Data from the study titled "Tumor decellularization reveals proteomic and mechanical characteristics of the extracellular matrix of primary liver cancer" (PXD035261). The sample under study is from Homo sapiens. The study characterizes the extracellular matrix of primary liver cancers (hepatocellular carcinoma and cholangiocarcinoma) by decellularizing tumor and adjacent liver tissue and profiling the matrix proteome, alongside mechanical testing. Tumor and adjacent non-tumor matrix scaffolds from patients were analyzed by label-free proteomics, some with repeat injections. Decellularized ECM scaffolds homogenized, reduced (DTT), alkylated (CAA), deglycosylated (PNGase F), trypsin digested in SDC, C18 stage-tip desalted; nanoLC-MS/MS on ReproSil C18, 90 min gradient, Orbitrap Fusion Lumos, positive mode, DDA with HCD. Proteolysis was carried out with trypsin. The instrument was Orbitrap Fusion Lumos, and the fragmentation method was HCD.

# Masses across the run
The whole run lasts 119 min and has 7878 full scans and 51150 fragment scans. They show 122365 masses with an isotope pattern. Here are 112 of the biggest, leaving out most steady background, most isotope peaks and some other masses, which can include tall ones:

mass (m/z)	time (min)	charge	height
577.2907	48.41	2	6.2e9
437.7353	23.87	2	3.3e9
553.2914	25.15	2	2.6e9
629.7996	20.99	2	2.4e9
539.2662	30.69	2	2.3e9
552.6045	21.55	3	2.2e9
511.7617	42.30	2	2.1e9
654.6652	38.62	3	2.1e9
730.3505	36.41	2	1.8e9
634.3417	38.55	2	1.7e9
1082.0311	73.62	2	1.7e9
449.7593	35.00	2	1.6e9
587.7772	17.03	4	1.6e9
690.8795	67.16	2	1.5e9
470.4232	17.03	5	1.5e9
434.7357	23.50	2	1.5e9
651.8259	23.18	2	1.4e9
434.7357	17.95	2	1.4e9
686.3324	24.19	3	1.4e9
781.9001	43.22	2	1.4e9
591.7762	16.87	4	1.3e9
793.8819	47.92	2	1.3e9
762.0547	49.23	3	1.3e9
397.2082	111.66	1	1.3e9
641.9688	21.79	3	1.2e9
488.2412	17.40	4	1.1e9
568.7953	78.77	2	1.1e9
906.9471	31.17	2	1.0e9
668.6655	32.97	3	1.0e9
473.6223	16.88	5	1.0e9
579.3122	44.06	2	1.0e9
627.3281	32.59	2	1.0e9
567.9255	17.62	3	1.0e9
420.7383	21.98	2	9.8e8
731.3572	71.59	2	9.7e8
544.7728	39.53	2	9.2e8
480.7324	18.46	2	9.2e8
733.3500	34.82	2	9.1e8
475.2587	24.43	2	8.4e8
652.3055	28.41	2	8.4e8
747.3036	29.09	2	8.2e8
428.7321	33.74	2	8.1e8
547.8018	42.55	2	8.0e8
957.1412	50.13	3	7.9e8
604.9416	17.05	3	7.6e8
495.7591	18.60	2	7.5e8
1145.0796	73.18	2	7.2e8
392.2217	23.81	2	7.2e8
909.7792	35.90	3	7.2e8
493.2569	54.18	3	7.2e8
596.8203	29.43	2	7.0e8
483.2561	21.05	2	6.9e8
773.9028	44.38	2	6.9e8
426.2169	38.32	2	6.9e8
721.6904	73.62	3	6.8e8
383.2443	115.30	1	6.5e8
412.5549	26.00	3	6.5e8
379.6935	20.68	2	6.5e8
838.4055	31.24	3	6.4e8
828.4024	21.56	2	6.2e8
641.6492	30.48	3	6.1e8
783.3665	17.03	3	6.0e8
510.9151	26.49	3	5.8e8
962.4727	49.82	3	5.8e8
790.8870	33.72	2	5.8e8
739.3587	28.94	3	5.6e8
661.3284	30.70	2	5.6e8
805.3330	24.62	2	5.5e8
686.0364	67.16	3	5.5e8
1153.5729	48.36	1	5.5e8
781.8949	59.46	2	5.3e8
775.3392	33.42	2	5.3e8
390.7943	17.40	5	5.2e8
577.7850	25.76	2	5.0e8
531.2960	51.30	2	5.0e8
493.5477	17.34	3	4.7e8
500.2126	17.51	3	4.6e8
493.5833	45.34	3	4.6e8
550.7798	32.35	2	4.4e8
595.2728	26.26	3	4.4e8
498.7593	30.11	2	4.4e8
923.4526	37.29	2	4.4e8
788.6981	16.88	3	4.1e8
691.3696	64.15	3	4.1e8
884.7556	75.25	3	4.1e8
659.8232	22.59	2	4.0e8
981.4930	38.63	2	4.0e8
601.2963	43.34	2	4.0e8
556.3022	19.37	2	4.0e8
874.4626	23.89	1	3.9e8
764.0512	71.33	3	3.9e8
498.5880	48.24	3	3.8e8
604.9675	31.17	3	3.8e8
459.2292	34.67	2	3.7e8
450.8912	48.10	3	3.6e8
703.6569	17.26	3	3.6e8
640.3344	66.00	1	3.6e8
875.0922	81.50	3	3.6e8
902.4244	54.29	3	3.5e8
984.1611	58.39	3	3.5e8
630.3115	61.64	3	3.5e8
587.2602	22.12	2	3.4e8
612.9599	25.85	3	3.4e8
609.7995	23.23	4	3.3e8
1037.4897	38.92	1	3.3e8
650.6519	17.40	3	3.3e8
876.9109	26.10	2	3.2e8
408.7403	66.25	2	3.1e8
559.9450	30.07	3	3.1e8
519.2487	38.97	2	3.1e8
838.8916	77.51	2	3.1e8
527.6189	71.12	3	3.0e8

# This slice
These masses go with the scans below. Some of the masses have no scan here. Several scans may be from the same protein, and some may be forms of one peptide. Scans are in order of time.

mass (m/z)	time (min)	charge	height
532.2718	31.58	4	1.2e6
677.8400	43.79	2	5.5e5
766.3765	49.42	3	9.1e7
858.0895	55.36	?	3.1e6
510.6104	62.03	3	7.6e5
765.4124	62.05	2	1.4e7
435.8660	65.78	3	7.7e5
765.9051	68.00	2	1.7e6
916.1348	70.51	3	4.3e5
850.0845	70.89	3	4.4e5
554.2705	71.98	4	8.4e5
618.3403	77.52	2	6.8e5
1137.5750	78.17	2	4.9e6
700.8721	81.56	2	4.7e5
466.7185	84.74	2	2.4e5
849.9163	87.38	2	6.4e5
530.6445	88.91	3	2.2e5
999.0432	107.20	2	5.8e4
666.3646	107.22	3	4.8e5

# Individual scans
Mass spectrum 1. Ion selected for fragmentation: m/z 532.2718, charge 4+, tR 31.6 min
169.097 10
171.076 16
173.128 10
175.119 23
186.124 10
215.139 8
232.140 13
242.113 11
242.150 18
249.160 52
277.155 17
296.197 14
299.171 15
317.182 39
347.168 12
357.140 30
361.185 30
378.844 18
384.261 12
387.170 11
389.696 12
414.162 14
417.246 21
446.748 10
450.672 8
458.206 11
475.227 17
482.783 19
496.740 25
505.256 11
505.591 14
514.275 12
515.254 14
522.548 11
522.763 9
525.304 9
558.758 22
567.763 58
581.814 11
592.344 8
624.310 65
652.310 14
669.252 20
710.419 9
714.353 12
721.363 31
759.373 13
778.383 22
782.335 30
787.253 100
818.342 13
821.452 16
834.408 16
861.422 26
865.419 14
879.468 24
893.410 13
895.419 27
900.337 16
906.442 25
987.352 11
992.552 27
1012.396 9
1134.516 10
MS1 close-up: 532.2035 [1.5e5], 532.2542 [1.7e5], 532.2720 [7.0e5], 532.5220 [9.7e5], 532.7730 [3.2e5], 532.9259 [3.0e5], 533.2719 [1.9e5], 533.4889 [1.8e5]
Fragment ions: {"186.12": "y2-H2O", "242.11": "internal P(+15.99)GA", "242.15": "internal GLA", "299.17": "y3-H2O", "317.18": "y3", "357.14": "internal P(+15.99)GAD", "361.19": "y7++", "378.84": "y12+++", "389.70": "y8++", "414.16": "internal P(+15.99)GADG", "525.30": "internal P(+15.99)GLAGL", "558.76": "y12-H2O++", "567.76": "y12++", "581.81": "b13++", "624.31": "y6", "721.36": "y7", "778.38": "y8", "879.47": "b10", "893.41": "y9", "992.55": "b11", "1134.52": "y12"}
Likeliest peptide: GPQGKP(+15.99)GLAGLP(+15.99)GADGPP(+15.99)GHP(+15.99)GK
Match probability: 20%
Alternative assignments: GP(+15.99)QGKPGLAGLP(+15.99)GADGPP(+15.99)GHP(+15.99)GK (10%); other (70%)
From: Collagen alpha-1(XI) chain (COL11A1, P12107), if the peptide is right

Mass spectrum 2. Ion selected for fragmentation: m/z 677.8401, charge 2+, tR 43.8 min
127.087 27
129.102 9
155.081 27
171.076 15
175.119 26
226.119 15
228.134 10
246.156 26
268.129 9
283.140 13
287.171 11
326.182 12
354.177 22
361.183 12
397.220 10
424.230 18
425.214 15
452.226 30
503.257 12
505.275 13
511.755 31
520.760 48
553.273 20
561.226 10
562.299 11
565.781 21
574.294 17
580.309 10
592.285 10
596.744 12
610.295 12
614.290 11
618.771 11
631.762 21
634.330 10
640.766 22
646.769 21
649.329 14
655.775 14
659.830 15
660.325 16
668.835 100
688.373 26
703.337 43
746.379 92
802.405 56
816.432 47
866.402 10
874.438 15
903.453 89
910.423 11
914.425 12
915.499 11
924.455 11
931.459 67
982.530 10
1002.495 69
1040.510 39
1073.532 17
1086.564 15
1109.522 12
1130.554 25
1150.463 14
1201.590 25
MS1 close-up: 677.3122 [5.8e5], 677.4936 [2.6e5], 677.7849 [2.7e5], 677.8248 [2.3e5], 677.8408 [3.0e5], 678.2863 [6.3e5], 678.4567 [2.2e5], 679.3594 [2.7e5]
Fragment ions: {"175.12": "y1", "246.16": "y2", "424.23": "a5", "452.23": "b5", "503.26": "y5", "511.76": "y10-H2O++", "520.76": "y10++", "553.27": "b6", "574.29": "y6", "634.33": "b7-H2O", "649.33": "y13++", "668.84": "precursor-H2O++", "703.34": "y7", "802.41": "y8", "903.45": "y9", "1040.51": "y10", "1109.52": "b12"}
Likeliest peptide: GSGLHTVEAAGEAR
Match probability: 99%
From: EMILIN-1 (EMILIN1, Q9Y6C2)

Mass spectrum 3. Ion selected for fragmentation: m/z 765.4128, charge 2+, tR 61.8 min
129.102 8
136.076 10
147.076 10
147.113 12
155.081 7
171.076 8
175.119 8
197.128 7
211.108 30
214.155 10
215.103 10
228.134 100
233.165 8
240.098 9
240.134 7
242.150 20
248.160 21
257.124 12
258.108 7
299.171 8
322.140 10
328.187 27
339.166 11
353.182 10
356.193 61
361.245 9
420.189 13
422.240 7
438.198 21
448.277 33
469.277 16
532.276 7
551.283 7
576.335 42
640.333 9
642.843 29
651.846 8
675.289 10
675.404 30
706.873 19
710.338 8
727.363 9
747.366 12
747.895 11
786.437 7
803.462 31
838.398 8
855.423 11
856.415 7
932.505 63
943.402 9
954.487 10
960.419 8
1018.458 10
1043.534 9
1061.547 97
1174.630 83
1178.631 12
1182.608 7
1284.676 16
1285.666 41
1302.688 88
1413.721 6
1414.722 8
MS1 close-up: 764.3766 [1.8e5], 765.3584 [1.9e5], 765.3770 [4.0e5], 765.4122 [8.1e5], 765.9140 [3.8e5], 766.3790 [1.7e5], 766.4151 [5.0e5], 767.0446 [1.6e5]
Fragment ions: {"129.10": "y1-H2O", "147.11": "y1", "211.11": "b2-NH3", "214.16": "internal QL-CO", "228.13": "b2", "240.10": "internal EQ-H2O", "242.15": "internal QL", "248.16": "y2", "257.12": "internal QQ", "258.11": "internal EQ", "339.17": "b3-NH3", "356.19": "b3", "361.25": "y3", "448.28": "y4", "469.28": "b4", "576.34": "y5", "642.84": "y11-H2O++", "651.85": "y11++", "675.40": "y6", "706.87": "y12-H2O++", "710.34": "b6-NH3", "727.36": "b6", "786.44": "y7-NH3", "803.46": "y7", "838.40": "b7-NH3", "855.42": "b7", "932.51": "y8", "954.49": "b8", "1043.53": "y9-H2O", "1061.55": "y9", "1174.63": "y10", "1284.68": "y11-H2O", "1285.67": "y11-NH3", "1302.69": "y11", "1413.72": "y12-NH3", "1414.72": "y12-NH3 13C"}
Likeliest peptide: VQQLEEQVQSLTK
Match probability: 99%
From: EMILIN-1 (EMILIN1, Q9Y6C2)

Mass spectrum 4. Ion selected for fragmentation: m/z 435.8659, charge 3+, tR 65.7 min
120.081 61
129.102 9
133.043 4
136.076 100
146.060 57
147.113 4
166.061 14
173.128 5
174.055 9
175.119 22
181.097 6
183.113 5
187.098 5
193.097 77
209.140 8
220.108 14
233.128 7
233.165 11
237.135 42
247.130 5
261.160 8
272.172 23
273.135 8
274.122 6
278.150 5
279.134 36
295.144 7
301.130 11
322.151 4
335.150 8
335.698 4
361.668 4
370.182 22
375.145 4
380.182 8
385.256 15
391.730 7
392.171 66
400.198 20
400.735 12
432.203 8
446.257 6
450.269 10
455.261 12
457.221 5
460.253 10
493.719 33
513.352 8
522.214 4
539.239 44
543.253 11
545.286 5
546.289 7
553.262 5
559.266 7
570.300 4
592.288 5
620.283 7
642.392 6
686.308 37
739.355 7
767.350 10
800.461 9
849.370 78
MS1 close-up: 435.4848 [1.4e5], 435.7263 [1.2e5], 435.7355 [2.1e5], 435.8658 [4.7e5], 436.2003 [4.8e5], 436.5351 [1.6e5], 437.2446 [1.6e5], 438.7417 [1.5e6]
Fragment ions: {"120.08": "immonium F", "133.04": "immonium C(cam)", "136.08": "immonium Y", "175.12": "y1", "193.10": "a2", "209.14": "internal VH-CO", "220.11": "b4-H2O++", "237.14": "internal VH", "273.14": "internal HY-CO", "295.14": "internal FF", "301.13": "internal HY", "335.15": "y2", "375.15": "y3-NH3", "392.17": "y3", "400.20": "internal YVH", "457.22": "b4", "493.72": "y7++", "522.21": "y4-NH3", "539.24": "y4", "543.25": "y8++", "592.29": "a5", "620.28": "b5", "686.31": "y5", "739.36": "a6", "767.35": "b6", "849.37": "y6"}
Likeliest peptide: GYVHYFFGC(+57.02)R
Match probability: 99%
From: Sulfhydryl oxidase 1 (QSOX1, O00391)

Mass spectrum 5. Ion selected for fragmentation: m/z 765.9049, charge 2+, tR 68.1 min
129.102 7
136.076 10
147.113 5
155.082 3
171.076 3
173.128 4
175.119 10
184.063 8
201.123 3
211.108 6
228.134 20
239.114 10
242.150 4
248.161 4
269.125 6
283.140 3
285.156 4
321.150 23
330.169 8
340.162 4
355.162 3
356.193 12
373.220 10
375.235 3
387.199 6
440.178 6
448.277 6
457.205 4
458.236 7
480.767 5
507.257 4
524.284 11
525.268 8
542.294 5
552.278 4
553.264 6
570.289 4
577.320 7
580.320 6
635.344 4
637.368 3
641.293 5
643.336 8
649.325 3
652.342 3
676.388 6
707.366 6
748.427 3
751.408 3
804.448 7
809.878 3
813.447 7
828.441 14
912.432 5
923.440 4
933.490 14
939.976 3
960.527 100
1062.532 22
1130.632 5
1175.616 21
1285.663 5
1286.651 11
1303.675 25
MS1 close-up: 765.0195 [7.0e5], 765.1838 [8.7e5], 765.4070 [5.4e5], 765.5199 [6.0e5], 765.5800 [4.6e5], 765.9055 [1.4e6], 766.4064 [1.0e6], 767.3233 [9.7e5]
Relative to scan 3, this peptide measures about 0.98 Da heavier. Shared peaks include scan 3's b2, b3, y1, y2 and y4. Moved by the same mass: scan 3's y5 to 577.32, y6 to 676.39, y7 to 804.45, y8 to 933.49, y9 to 1062.53.
Fragment ions: {"129.10": "y1-H2O", "147.11": "y1", "211.11": "b2-NH3", "228.13": "b2", "248.16": "y2", "330.17": "internal Q(+0.98)SL", "356.19": "b3", "448.28": "y4", "577.32": "y5", "643.34": "y11-H2O++", "652.34": "y11++", "676.39": "y6", "707.37": "y12-H2O++", "804.45": "y7", "933.49": "y8", "1062.53": "y9", "1175.62": "y10", "1285.66": "y11-H2O", "1286.65": "y11-NH3", "1303.68": "y11"}
Likeliest peptide: VQQLEEQVQ(+0.98)SLTK
Match probability: 99%
From: EMILIN-1 (EMILIN1, Q9Y6C2)

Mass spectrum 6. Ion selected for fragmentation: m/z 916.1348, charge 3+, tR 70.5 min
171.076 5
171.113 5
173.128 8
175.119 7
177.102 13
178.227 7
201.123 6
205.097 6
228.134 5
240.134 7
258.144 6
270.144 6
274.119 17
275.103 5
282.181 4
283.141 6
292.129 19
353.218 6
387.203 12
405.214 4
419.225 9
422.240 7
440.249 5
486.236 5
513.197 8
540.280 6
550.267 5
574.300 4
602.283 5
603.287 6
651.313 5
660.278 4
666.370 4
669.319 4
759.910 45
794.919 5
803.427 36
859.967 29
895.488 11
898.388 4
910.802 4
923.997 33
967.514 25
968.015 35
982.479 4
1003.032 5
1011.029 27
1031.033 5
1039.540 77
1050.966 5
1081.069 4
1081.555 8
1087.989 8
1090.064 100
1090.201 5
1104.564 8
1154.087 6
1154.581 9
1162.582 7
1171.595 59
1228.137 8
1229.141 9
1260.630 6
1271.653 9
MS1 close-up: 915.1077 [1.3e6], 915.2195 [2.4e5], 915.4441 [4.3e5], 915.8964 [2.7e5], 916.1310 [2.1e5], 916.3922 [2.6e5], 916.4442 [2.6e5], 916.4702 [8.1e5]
Fragment ions: {"171.08": "internal P(+15.99)G", "173.13": "internal SL-CO", "175.12": "y1", "177.10": "a2", "201.12": "internal SL", "205.10": "b2", "274.12": "b3-H2O", "282.18": "internal IAP", "283.14": "internal GPQ", "292.13": "b3", "387.20": "b4-H2O", "405.21": "b4", "550.27": "b5-H2O", "651.31": "b6-H2O", "666.37": "y6-NH3", "669.32": "b6", "759.91": "y15++", "794.92": "y16-NH3++", "803.43": "y16++", "859.97": "y17++", "895.49": "y18++", "924.00": "y19++", "967.51": "y20++", "968.02": "y20++ 13C", "1011.03": "y21++", "1031.03": "y22-NH3++", "1039.54": "y22++", "1081.56": "y23-NH3++", "1090.06": "y23++", "1162.58": "y24-H2O++", "1171.60": "y24++", "1228.14": "y25++", "1271.65": "y26++"}
Likeliest peptide: GFSLYTGSSGALSP(+15.99)GGPQAQIAPRPASR
Match probability: 30%
Alternative assignments: other (70%)
From: EMILIN-1 (EMILIN1, Q9Y6C2), if the peptide is right

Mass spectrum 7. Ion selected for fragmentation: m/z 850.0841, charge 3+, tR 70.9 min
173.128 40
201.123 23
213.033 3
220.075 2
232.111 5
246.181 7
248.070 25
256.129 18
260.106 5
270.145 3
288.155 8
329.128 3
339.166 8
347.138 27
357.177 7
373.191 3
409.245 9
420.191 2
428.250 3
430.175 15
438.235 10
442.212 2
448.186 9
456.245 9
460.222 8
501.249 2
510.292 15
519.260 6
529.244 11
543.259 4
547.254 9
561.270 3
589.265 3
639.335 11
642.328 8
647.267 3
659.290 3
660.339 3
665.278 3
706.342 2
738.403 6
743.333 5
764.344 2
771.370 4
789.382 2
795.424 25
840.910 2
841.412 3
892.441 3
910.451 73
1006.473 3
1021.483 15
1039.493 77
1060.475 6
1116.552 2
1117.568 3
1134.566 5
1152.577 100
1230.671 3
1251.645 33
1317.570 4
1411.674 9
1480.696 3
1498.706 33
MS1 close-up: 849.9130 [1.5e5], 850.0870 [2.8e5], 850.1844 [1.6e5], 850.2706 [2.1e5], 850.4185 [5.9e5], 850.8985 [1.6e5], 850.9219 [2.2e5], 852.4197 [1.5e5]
Fragment ions: {"173.13": "internal VT-CO", "201.12": "internal VT", "220.08": "internal SC(+57.02)-CO", "232.11": "internal C(+57.02)V-CO", "246.18": "y2", "248.07": "internal SC(+57.02)", "260.11": "internal C(+57.02)V", "270.15": "internal TVS-H2O", "288.16": "internal TVS", "329.13": "internal VSC(+57.02)-H2O", "347.14": "internal VSC(+57.02)", "373.19": "internal C(+57.02)VL", "409.25": "y3", "448.19": "internal TVSC(+57.02)", "460.22": "internal SC(+57.02)VL", "510.29": "y4", "639.34": "y5", "706.34": "y12++", "738.40": "y6", "795.42": "y7", "840.91": "y15-H2O++", "841.41": "y15-H2O++ 13C", "892.44": "y8-H2O", "910.45": "y8", "1021.48": "y9-H2O", "1039.49": "y9", "1134.57": "y10-H2O", "1152.58": "y10", "1251.65": "y11", "1411.67": "y12", "1480.70": "y13-H2O", "1498.71": "y13"}
Likeliest peptide: C(+57.02)AYVVTRTVSC(+57.02)VLEDGVETYVK
Match probability: 99%
From: EMILIN-1 (EMILIN1, Q9Y6C2)

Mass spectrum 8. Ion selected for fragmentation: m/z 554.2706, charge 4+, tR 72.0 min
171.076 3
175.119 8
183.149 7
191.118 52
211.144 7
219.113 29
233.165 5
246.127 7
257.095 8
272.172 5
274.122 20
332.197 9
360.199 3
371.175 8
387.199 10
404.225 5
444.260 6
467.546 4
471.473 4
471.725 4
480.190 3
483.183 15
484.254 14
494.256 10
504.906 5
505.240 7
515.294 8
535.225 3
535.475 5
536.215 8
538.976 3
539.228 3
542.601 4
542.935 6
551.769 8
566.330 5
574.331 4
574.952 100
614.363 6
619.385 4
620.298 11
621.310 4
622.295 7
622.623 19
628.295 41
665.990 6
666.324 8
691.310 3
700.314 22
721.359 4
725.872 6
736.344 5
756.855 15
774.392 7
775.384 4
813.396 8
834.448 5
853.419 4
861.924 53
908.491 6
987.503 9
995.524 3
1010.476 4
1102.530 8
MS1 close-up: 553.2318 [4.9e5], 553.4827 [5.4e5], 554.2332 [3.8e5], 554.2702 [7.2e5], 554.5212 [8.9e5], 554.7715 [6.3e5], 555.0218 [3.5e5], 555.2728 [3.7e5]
Fragment ions: {"175.12": "y1", "183.15": "internal PL-CO", "191.12": "a2", "211.14": "internal PL", "219.11": "b2", "246.13": "internal LC(+57.02)-CO", "274.12": "internal LC(+57.02)", "332.20": "b3", "371.18": "internal LC(+57.02)P", "387.20": "y3", "471.47": "y16++++", "471.73": "y16++++ 13C", "494.26": "y9++", "504.91": "y13+++", "505.24": "y13+++ 13C", "515.29": "y4", "542.60": "y14+++", "542.94": "y14+++ 13C", "551.77": "y10++", "574.95": "y15+++", "614.36": "y5", "620.30": "y11++", "628.30": "y16+++", "665.99": "y17+++", "666.32": "y17+++ 13C", "691.31": "y12-H2O++", "700.31": "y12++", "736.34": "internal PLIC(+57.02)HN(+0.98)", "756.86": "y13++", "774.39": "y6", "813.40": "y14++", "861.92": "y15++", "987.50": "y9", "1102.53": "y10"}
Likeliest peptide: AFLC(+57.02)PLIC(+57.02)HN(+0.98)GGVC(+57.02)VKPDR
Match probability: 99%
From: a variant or close relative of Latent-transforming growth factor beta-binding protein 4 (LTBP4, Q8N2S1)

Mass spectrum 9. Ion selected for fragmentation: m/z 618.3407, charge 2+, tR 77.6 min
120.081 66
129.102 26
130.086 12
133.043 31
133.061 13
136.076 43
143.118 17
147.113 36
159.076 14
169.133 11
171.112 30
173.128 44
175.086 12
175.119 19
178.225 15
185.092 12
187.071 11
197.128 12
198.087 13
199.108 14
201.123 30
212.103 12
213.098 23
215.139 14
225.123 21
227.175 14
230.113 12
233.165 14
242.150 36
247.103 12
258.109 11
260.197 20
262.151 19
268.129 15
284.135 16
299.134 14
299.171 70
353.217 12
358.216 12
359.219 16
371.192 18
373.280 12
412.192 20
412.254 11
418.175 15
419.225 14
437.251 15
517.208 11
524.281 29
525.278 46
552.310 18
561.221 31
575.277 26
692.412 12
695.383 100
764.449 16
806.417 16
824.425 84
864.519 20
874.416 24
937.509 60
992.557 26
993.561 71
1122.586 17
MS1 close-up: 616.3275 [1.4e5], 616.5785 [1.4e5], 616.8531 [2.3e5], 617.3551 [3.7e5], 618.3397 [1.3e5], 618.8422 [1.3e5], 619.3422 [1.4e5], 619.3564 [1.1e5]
Fragment ions: {"143.12": "a2", "171.11": "b2", "213.10": "y2", "284.14": "y3", "299.17": "b3", "371.19": "internal QLE", "412.19": "y4", "412.25": "b4", "525.28": "y5", "695.38": "y7", "806.42": "y8-H2O", "824.43": "y8", "937.51": "y9", "1122.59": "y11"}
Likeliest peptide: LGQLEGLLQAHG
Match probability: 99%
From: EMILIN-1 (EMILIN1, Q9Y6C2)

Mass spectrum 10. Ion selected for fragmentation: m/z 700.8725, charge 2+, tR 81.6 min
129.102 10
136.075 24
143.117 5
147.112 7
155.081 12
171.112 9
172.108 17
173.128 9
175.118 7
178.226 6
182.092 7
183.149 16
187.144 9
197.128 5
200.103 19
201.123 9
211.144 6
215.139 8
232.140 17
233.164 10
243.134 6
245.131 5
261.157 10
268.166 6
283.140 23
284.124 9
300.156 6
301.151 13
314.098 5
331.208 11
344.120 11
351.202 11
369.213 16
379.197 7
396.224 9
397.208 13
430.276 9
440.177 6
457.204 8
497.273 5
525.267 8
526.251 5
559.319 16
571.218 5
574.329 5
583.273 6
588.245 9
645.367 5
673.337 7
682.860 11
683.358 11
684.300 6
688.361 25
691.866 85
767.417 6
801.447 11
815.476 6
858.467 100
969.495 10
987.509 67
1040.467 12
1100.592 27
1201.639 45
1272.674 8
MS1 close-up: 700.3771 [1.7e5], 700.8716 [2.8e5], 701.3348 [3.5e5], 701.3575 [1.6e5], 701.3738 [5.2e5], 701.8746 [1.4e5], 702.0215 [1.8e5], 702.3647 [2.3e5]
Fragment ions: {"143.12": "internal GL-CO", "171.11": "internal GL", "172.11": "a2", "175.12": "y1", "182.09": "b2-H2O", "187.14": "internal TL-CO", "197.13": "internal TL-H2O", "200.10": "b2", "215.14": "internal TL", "232.14": "y2", "243.13": "internal LE", "283.14": "b3-H2O", "284.12": "b3-NH3", "300.16": "internal LEG", "301.15": "b3", "331.21": "y3", "396.22": "b4-H2O", "397.21": "b4-NH3", "430.28": "y4", "525.27": "b5-H2O", "526.25": "b5-NH3", "559.32": "y5", "583.27": "b6-NH3", "688.36": "y6", "691.87": "precursor-H2O++", "801.45": "y7", "858.47": "y8", "969.50": "y9-H2O", "987.51": "y9", "1100.59": "y10", "1201.64": "y11", "1272.67": "y12"}
Likeliest peptide: QATLEGLQ(+0.98)EVVGR
Match probability: 99%
From: EMILIN-1 (EMILIN1, Q9Y6C2)

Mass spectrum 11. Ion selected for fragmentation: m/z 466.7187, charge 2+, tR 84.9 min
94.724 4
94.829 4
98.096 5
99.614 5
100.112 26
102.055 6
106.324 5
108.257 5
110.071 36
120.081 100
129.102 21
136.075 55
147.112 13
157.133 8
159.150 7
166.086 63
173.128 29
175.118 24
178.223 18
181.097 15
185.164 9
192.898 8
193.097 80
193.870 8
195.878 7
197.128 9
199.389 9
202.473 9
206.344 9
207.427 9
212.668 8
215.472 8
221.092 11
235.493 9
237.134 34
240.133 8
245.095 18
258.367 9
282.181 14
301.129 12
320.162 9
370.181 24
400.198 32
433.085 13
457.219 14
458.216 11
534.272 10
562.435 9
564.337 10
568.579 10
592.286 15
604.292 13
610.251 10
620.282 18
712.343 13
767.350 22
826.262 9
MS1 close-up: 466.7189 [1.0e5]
Compared with scan 4, this peptide measures about 373.15 Da lighter. Shared peaks include scan 4's b4, b5 and b6. Moved by the same mass: scan 4's y4 to 166.09 (y1 here).
Fragment ions: {"110.07": "immonium H", "120.08": "immonium F", "136.08": "immonium Y", "166.09": "y1", "193.10": "a2", "221.09": "b2", "237.13": "internal VH", "301.13": "internal HY", "320.16": "b3", "400.20": "internal YVH", "457.22": "b4", "592.29": "a5", "620.28": "b5", "712.34": "y5", "767.35": "b6"}
Likeliest peptide: GYVHYFF
Match probability: 90%
From: Sulfhydryl oxidase 1 (QSOX1, O00391)

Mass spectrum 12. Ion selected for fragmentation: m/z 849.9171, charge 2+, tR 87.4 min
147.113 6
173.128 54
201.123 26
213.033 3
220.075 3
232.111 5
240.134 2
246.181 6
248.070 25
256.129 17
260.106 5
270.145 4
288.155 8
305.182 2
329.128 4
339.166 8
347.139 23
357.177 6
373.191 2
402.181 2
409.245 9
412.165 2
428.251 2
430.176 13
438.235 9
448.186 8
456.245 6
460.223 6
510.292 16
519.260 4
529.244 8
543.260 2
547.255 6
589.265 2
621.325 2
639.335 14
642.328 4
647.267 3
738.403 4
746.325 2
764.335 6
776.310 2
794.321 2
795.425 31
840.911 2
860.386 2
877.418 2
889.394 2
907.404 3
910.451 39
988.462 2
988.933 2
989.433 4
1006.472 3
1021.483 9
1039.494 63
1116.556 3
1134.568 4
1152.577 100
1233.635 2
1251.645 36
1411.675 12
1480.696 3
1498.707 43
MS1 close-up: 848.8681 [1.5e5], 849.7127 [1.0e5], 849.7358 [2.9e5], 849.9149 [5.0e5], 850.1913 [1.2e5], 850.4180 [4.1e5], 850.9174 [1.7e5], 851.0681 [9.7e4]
Relative to scan 7, the neutral mass is about 849.41 Da lighter. The peaks in common include scan 7's y6, y7, y8, y9, y10, y11, y12 and y13.
Fragment ions: {"147.11": "y1", "173.13": "a2", "201.12": "b2", "220.08": "internal SC(+57.02)-CO", "232.11": "internal C(+57.02)V-CO", "246.18": "y2", "248.07": "internal SC(+57.02)", "260.11": "internal C(+57.02)V", "270.15": "b3-H2O", "288.16": "b3", "329.13": "internal VSC(+57.02)-H2O", "347.14": "internal VSC(+57.02)", "373.19": "internal C(+57.02)VL", "409.25": "y3", "430.18": "b4-H2O", "448.19": "b4", "460.22": "internal SC(+57.02)VL", "510.29": "y4", "519.26": "a5", "529.24": "b5-H2O", "547.26": "b5", "621.33": "y5-H2O", "639.34": "y5", "642.33": "b6-H2O", "738.40": "y6", "795.43": "y7", "840.91": "precursor-H2O++", "910.45": "y8", "1021.48": "y9-H2O", "1039.49": "y9", "1134.57": "y10-H2O", "1152.58": "y10", "1233.64": "y11-H2O", "1251.65": "y11", "1411.68": "y12", "1480.70": "y13-H2O", "1498.71": "y13"}
Likeliest peptide: TVSC(+57.02)VLEDGVETYVK
Match probability: 99%
From: EMILIN-1 (EMILIN1, Q9Y6C2)

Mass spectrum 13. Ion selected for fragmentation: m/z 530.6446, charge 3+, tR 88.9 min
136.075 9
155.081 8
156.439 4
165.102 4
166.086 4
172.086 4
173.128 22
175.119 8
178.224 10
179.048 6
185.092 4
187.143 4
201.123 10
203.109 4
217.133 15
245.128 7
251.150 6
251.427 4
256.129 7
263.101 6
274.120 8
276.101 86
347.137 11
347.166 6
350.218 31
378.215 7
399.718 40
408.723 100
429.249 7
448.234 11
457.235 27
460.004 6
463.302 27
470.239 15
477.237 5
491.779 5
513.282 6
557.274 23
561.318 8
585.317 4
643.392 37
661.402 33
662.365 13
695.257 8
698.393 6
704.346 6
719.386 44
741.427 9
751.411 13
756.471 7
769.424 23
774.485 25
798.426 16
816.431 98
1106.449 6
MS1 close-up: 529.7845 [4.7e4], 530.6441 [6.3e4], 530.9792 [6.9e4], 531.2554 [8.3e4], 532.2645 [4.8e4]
Fragment ions: {"155.08": "internal PG", "175.12": "y1", "251.15": "b2", "256.13": "internal PGT", "274.12": "internal LC(+57.02)", "350.22": "b3", "399.72": "y7-H2O++", "408.72": "y7++", "448.23": "y3", "463.30": "b4", "561.32": "y4", "643.39": "b6-H2O", "661.40": "b6", "662.37": "y5", "719.39": "y6", "756.47": "b7-H2O", "774.49": "b7", "798.43": "y7-H2O", "816.43": "y7"}
Likeliest peptide: LHVLPTLPGTLC(+57.02)LR
Match probability: 99%
From: Inhibin beta E chain (INHBE, P58166)

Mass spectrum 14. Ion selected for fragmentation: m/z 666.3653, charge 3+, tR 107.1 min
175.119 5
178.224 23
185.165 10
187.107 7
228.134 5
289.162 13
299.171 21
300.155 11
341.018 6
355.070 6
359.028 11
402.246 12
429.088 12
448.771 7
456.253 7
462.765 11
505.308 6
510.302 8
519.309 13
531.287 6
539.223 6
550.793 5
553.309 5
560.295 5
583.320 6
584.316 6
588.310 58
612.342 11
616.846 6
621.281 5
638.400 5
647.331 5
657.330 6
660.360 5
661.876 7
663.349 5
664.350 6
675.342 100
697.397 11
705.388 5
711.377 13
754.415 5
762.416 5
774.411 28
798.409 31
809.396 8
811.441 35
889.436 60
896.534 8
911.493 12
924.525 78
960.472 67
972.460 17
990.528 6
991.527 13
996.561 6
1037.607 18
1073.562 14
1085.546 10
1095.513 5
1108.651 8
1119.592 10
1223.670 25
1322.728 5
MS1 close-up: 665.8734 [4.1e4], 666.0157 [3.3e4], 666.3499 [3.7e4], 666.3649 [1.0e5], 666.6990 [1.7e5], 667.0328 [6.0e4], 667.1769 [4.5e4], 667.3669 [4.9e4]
Fragment ions: {"175.12": "y1", "187.11": "internal VS", "228.13": "internal LGG", "289.16": "y3", "299.17": "internal QLG", "300.16": "internal LAN(+0.98)", "402.25": "y4", "456.25": "b4", "462.77": "b9++", "510.30": "b10-H2O++", "519.31": "b10++", "531.29": "y5", "584.32": "b5", "588.31": "y6", "612.34": "b12++", "657.33": "y7-H2O", "660.36": "precursor-H2O+++", "661.88": "b13++", "675.34": "y7", "697.40": "b6", "705.39": "b14++", "754.42": "b7", "762.42": "y16-H2O++", "774.41": "y8", "811.44": "b8", "889.44": "y9", "896.53": "a9", "924.53": "b9", "960.47": "y10", "1037.61": "b10", "1073.56": "y11", "1108.65": "b11", "1223.67": "b12", "1322.73": "b13"}
Likeliest peptide: GRLEQLGGLLAN(+0.98)VSGELGGR
Match probability: 99%
From: EMILIN-1 (EMILIN1, Q9Y6C2)

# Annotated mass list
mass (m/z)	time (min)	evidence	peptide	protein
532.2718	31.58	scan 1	GPQGKP(+15.99)GLAGLP(+15.99)GADGPP(+15.99)GHP(+15.99)GK (only a guess)	COL11A1, if the peptide is right
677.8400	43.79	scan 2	GSGLHTVEAAGEAR	EMILIN1
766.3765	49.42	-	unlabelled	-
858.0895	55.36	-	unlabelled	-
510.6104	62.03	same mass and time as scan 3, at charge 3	VQQLEEQVQSLTK	EMILIN1
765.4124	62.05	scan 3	VQQLEEQVQSLTK	EMILIN1
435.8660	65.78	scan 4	GYVHYFFGC(+57.02)R	QSOX1
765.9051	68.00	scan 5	VQQLEEQVQ(+0.98)SLTK	EMILIN1
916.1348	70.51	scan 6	GFSLYTGSSGALSP(+15.99)GGPQAQIAPRPASR (only a guess)	EMILIN1, if the peptide is right
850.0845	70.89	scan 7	C(+57.02)AYVVTRTVSC(+57.02)VLEDGVETYVK	EMILIN1
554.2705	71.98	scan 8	AFLC(+57.02)PLIC(+57.02)HN(+0.98)GGVC(+57.02)VKPDR	a variant or close relative of LTBP4
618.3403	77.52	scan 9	LGQLEGLLQAHG	EMILIN1
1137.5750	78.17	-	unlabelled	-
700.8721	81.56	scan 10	QATLEGLQ(+0.98)EVVGR	EMILIN1
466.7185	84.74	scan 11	GYVHYFF	QSOX1
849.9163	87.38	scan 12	TVSC(+57.02)VLEDGVETYVK	EMILIN1
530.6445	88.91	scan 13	LHVLPTLPGTLC(+57.02)LR	INHBE
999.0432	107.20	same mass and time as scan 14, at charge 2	GRLEQLGGLLAN(+0.98)VSGELGGR	EMILIN1
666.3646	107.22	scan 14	GRLEQLGGLLAN(+0.98)VSGELGGR	EMILIN1

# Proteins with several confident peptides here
- Scans 2, 3, 5, 7, 9, 10, 12 and 14: 7 peptides of EMILIN-1 (EMILIN1, Q9Y6C2). These scans cover residues 60-81, 178-190, 444-463, 515-541 and 567-578 of its 1016 residues. Scan 6 may belong here too.
- Scans 4 and 11: 2 peptides of Sulfhydryl oxidase 1 (QSOX1, O00391). These scans cover residues 441-450 of its 747 residues.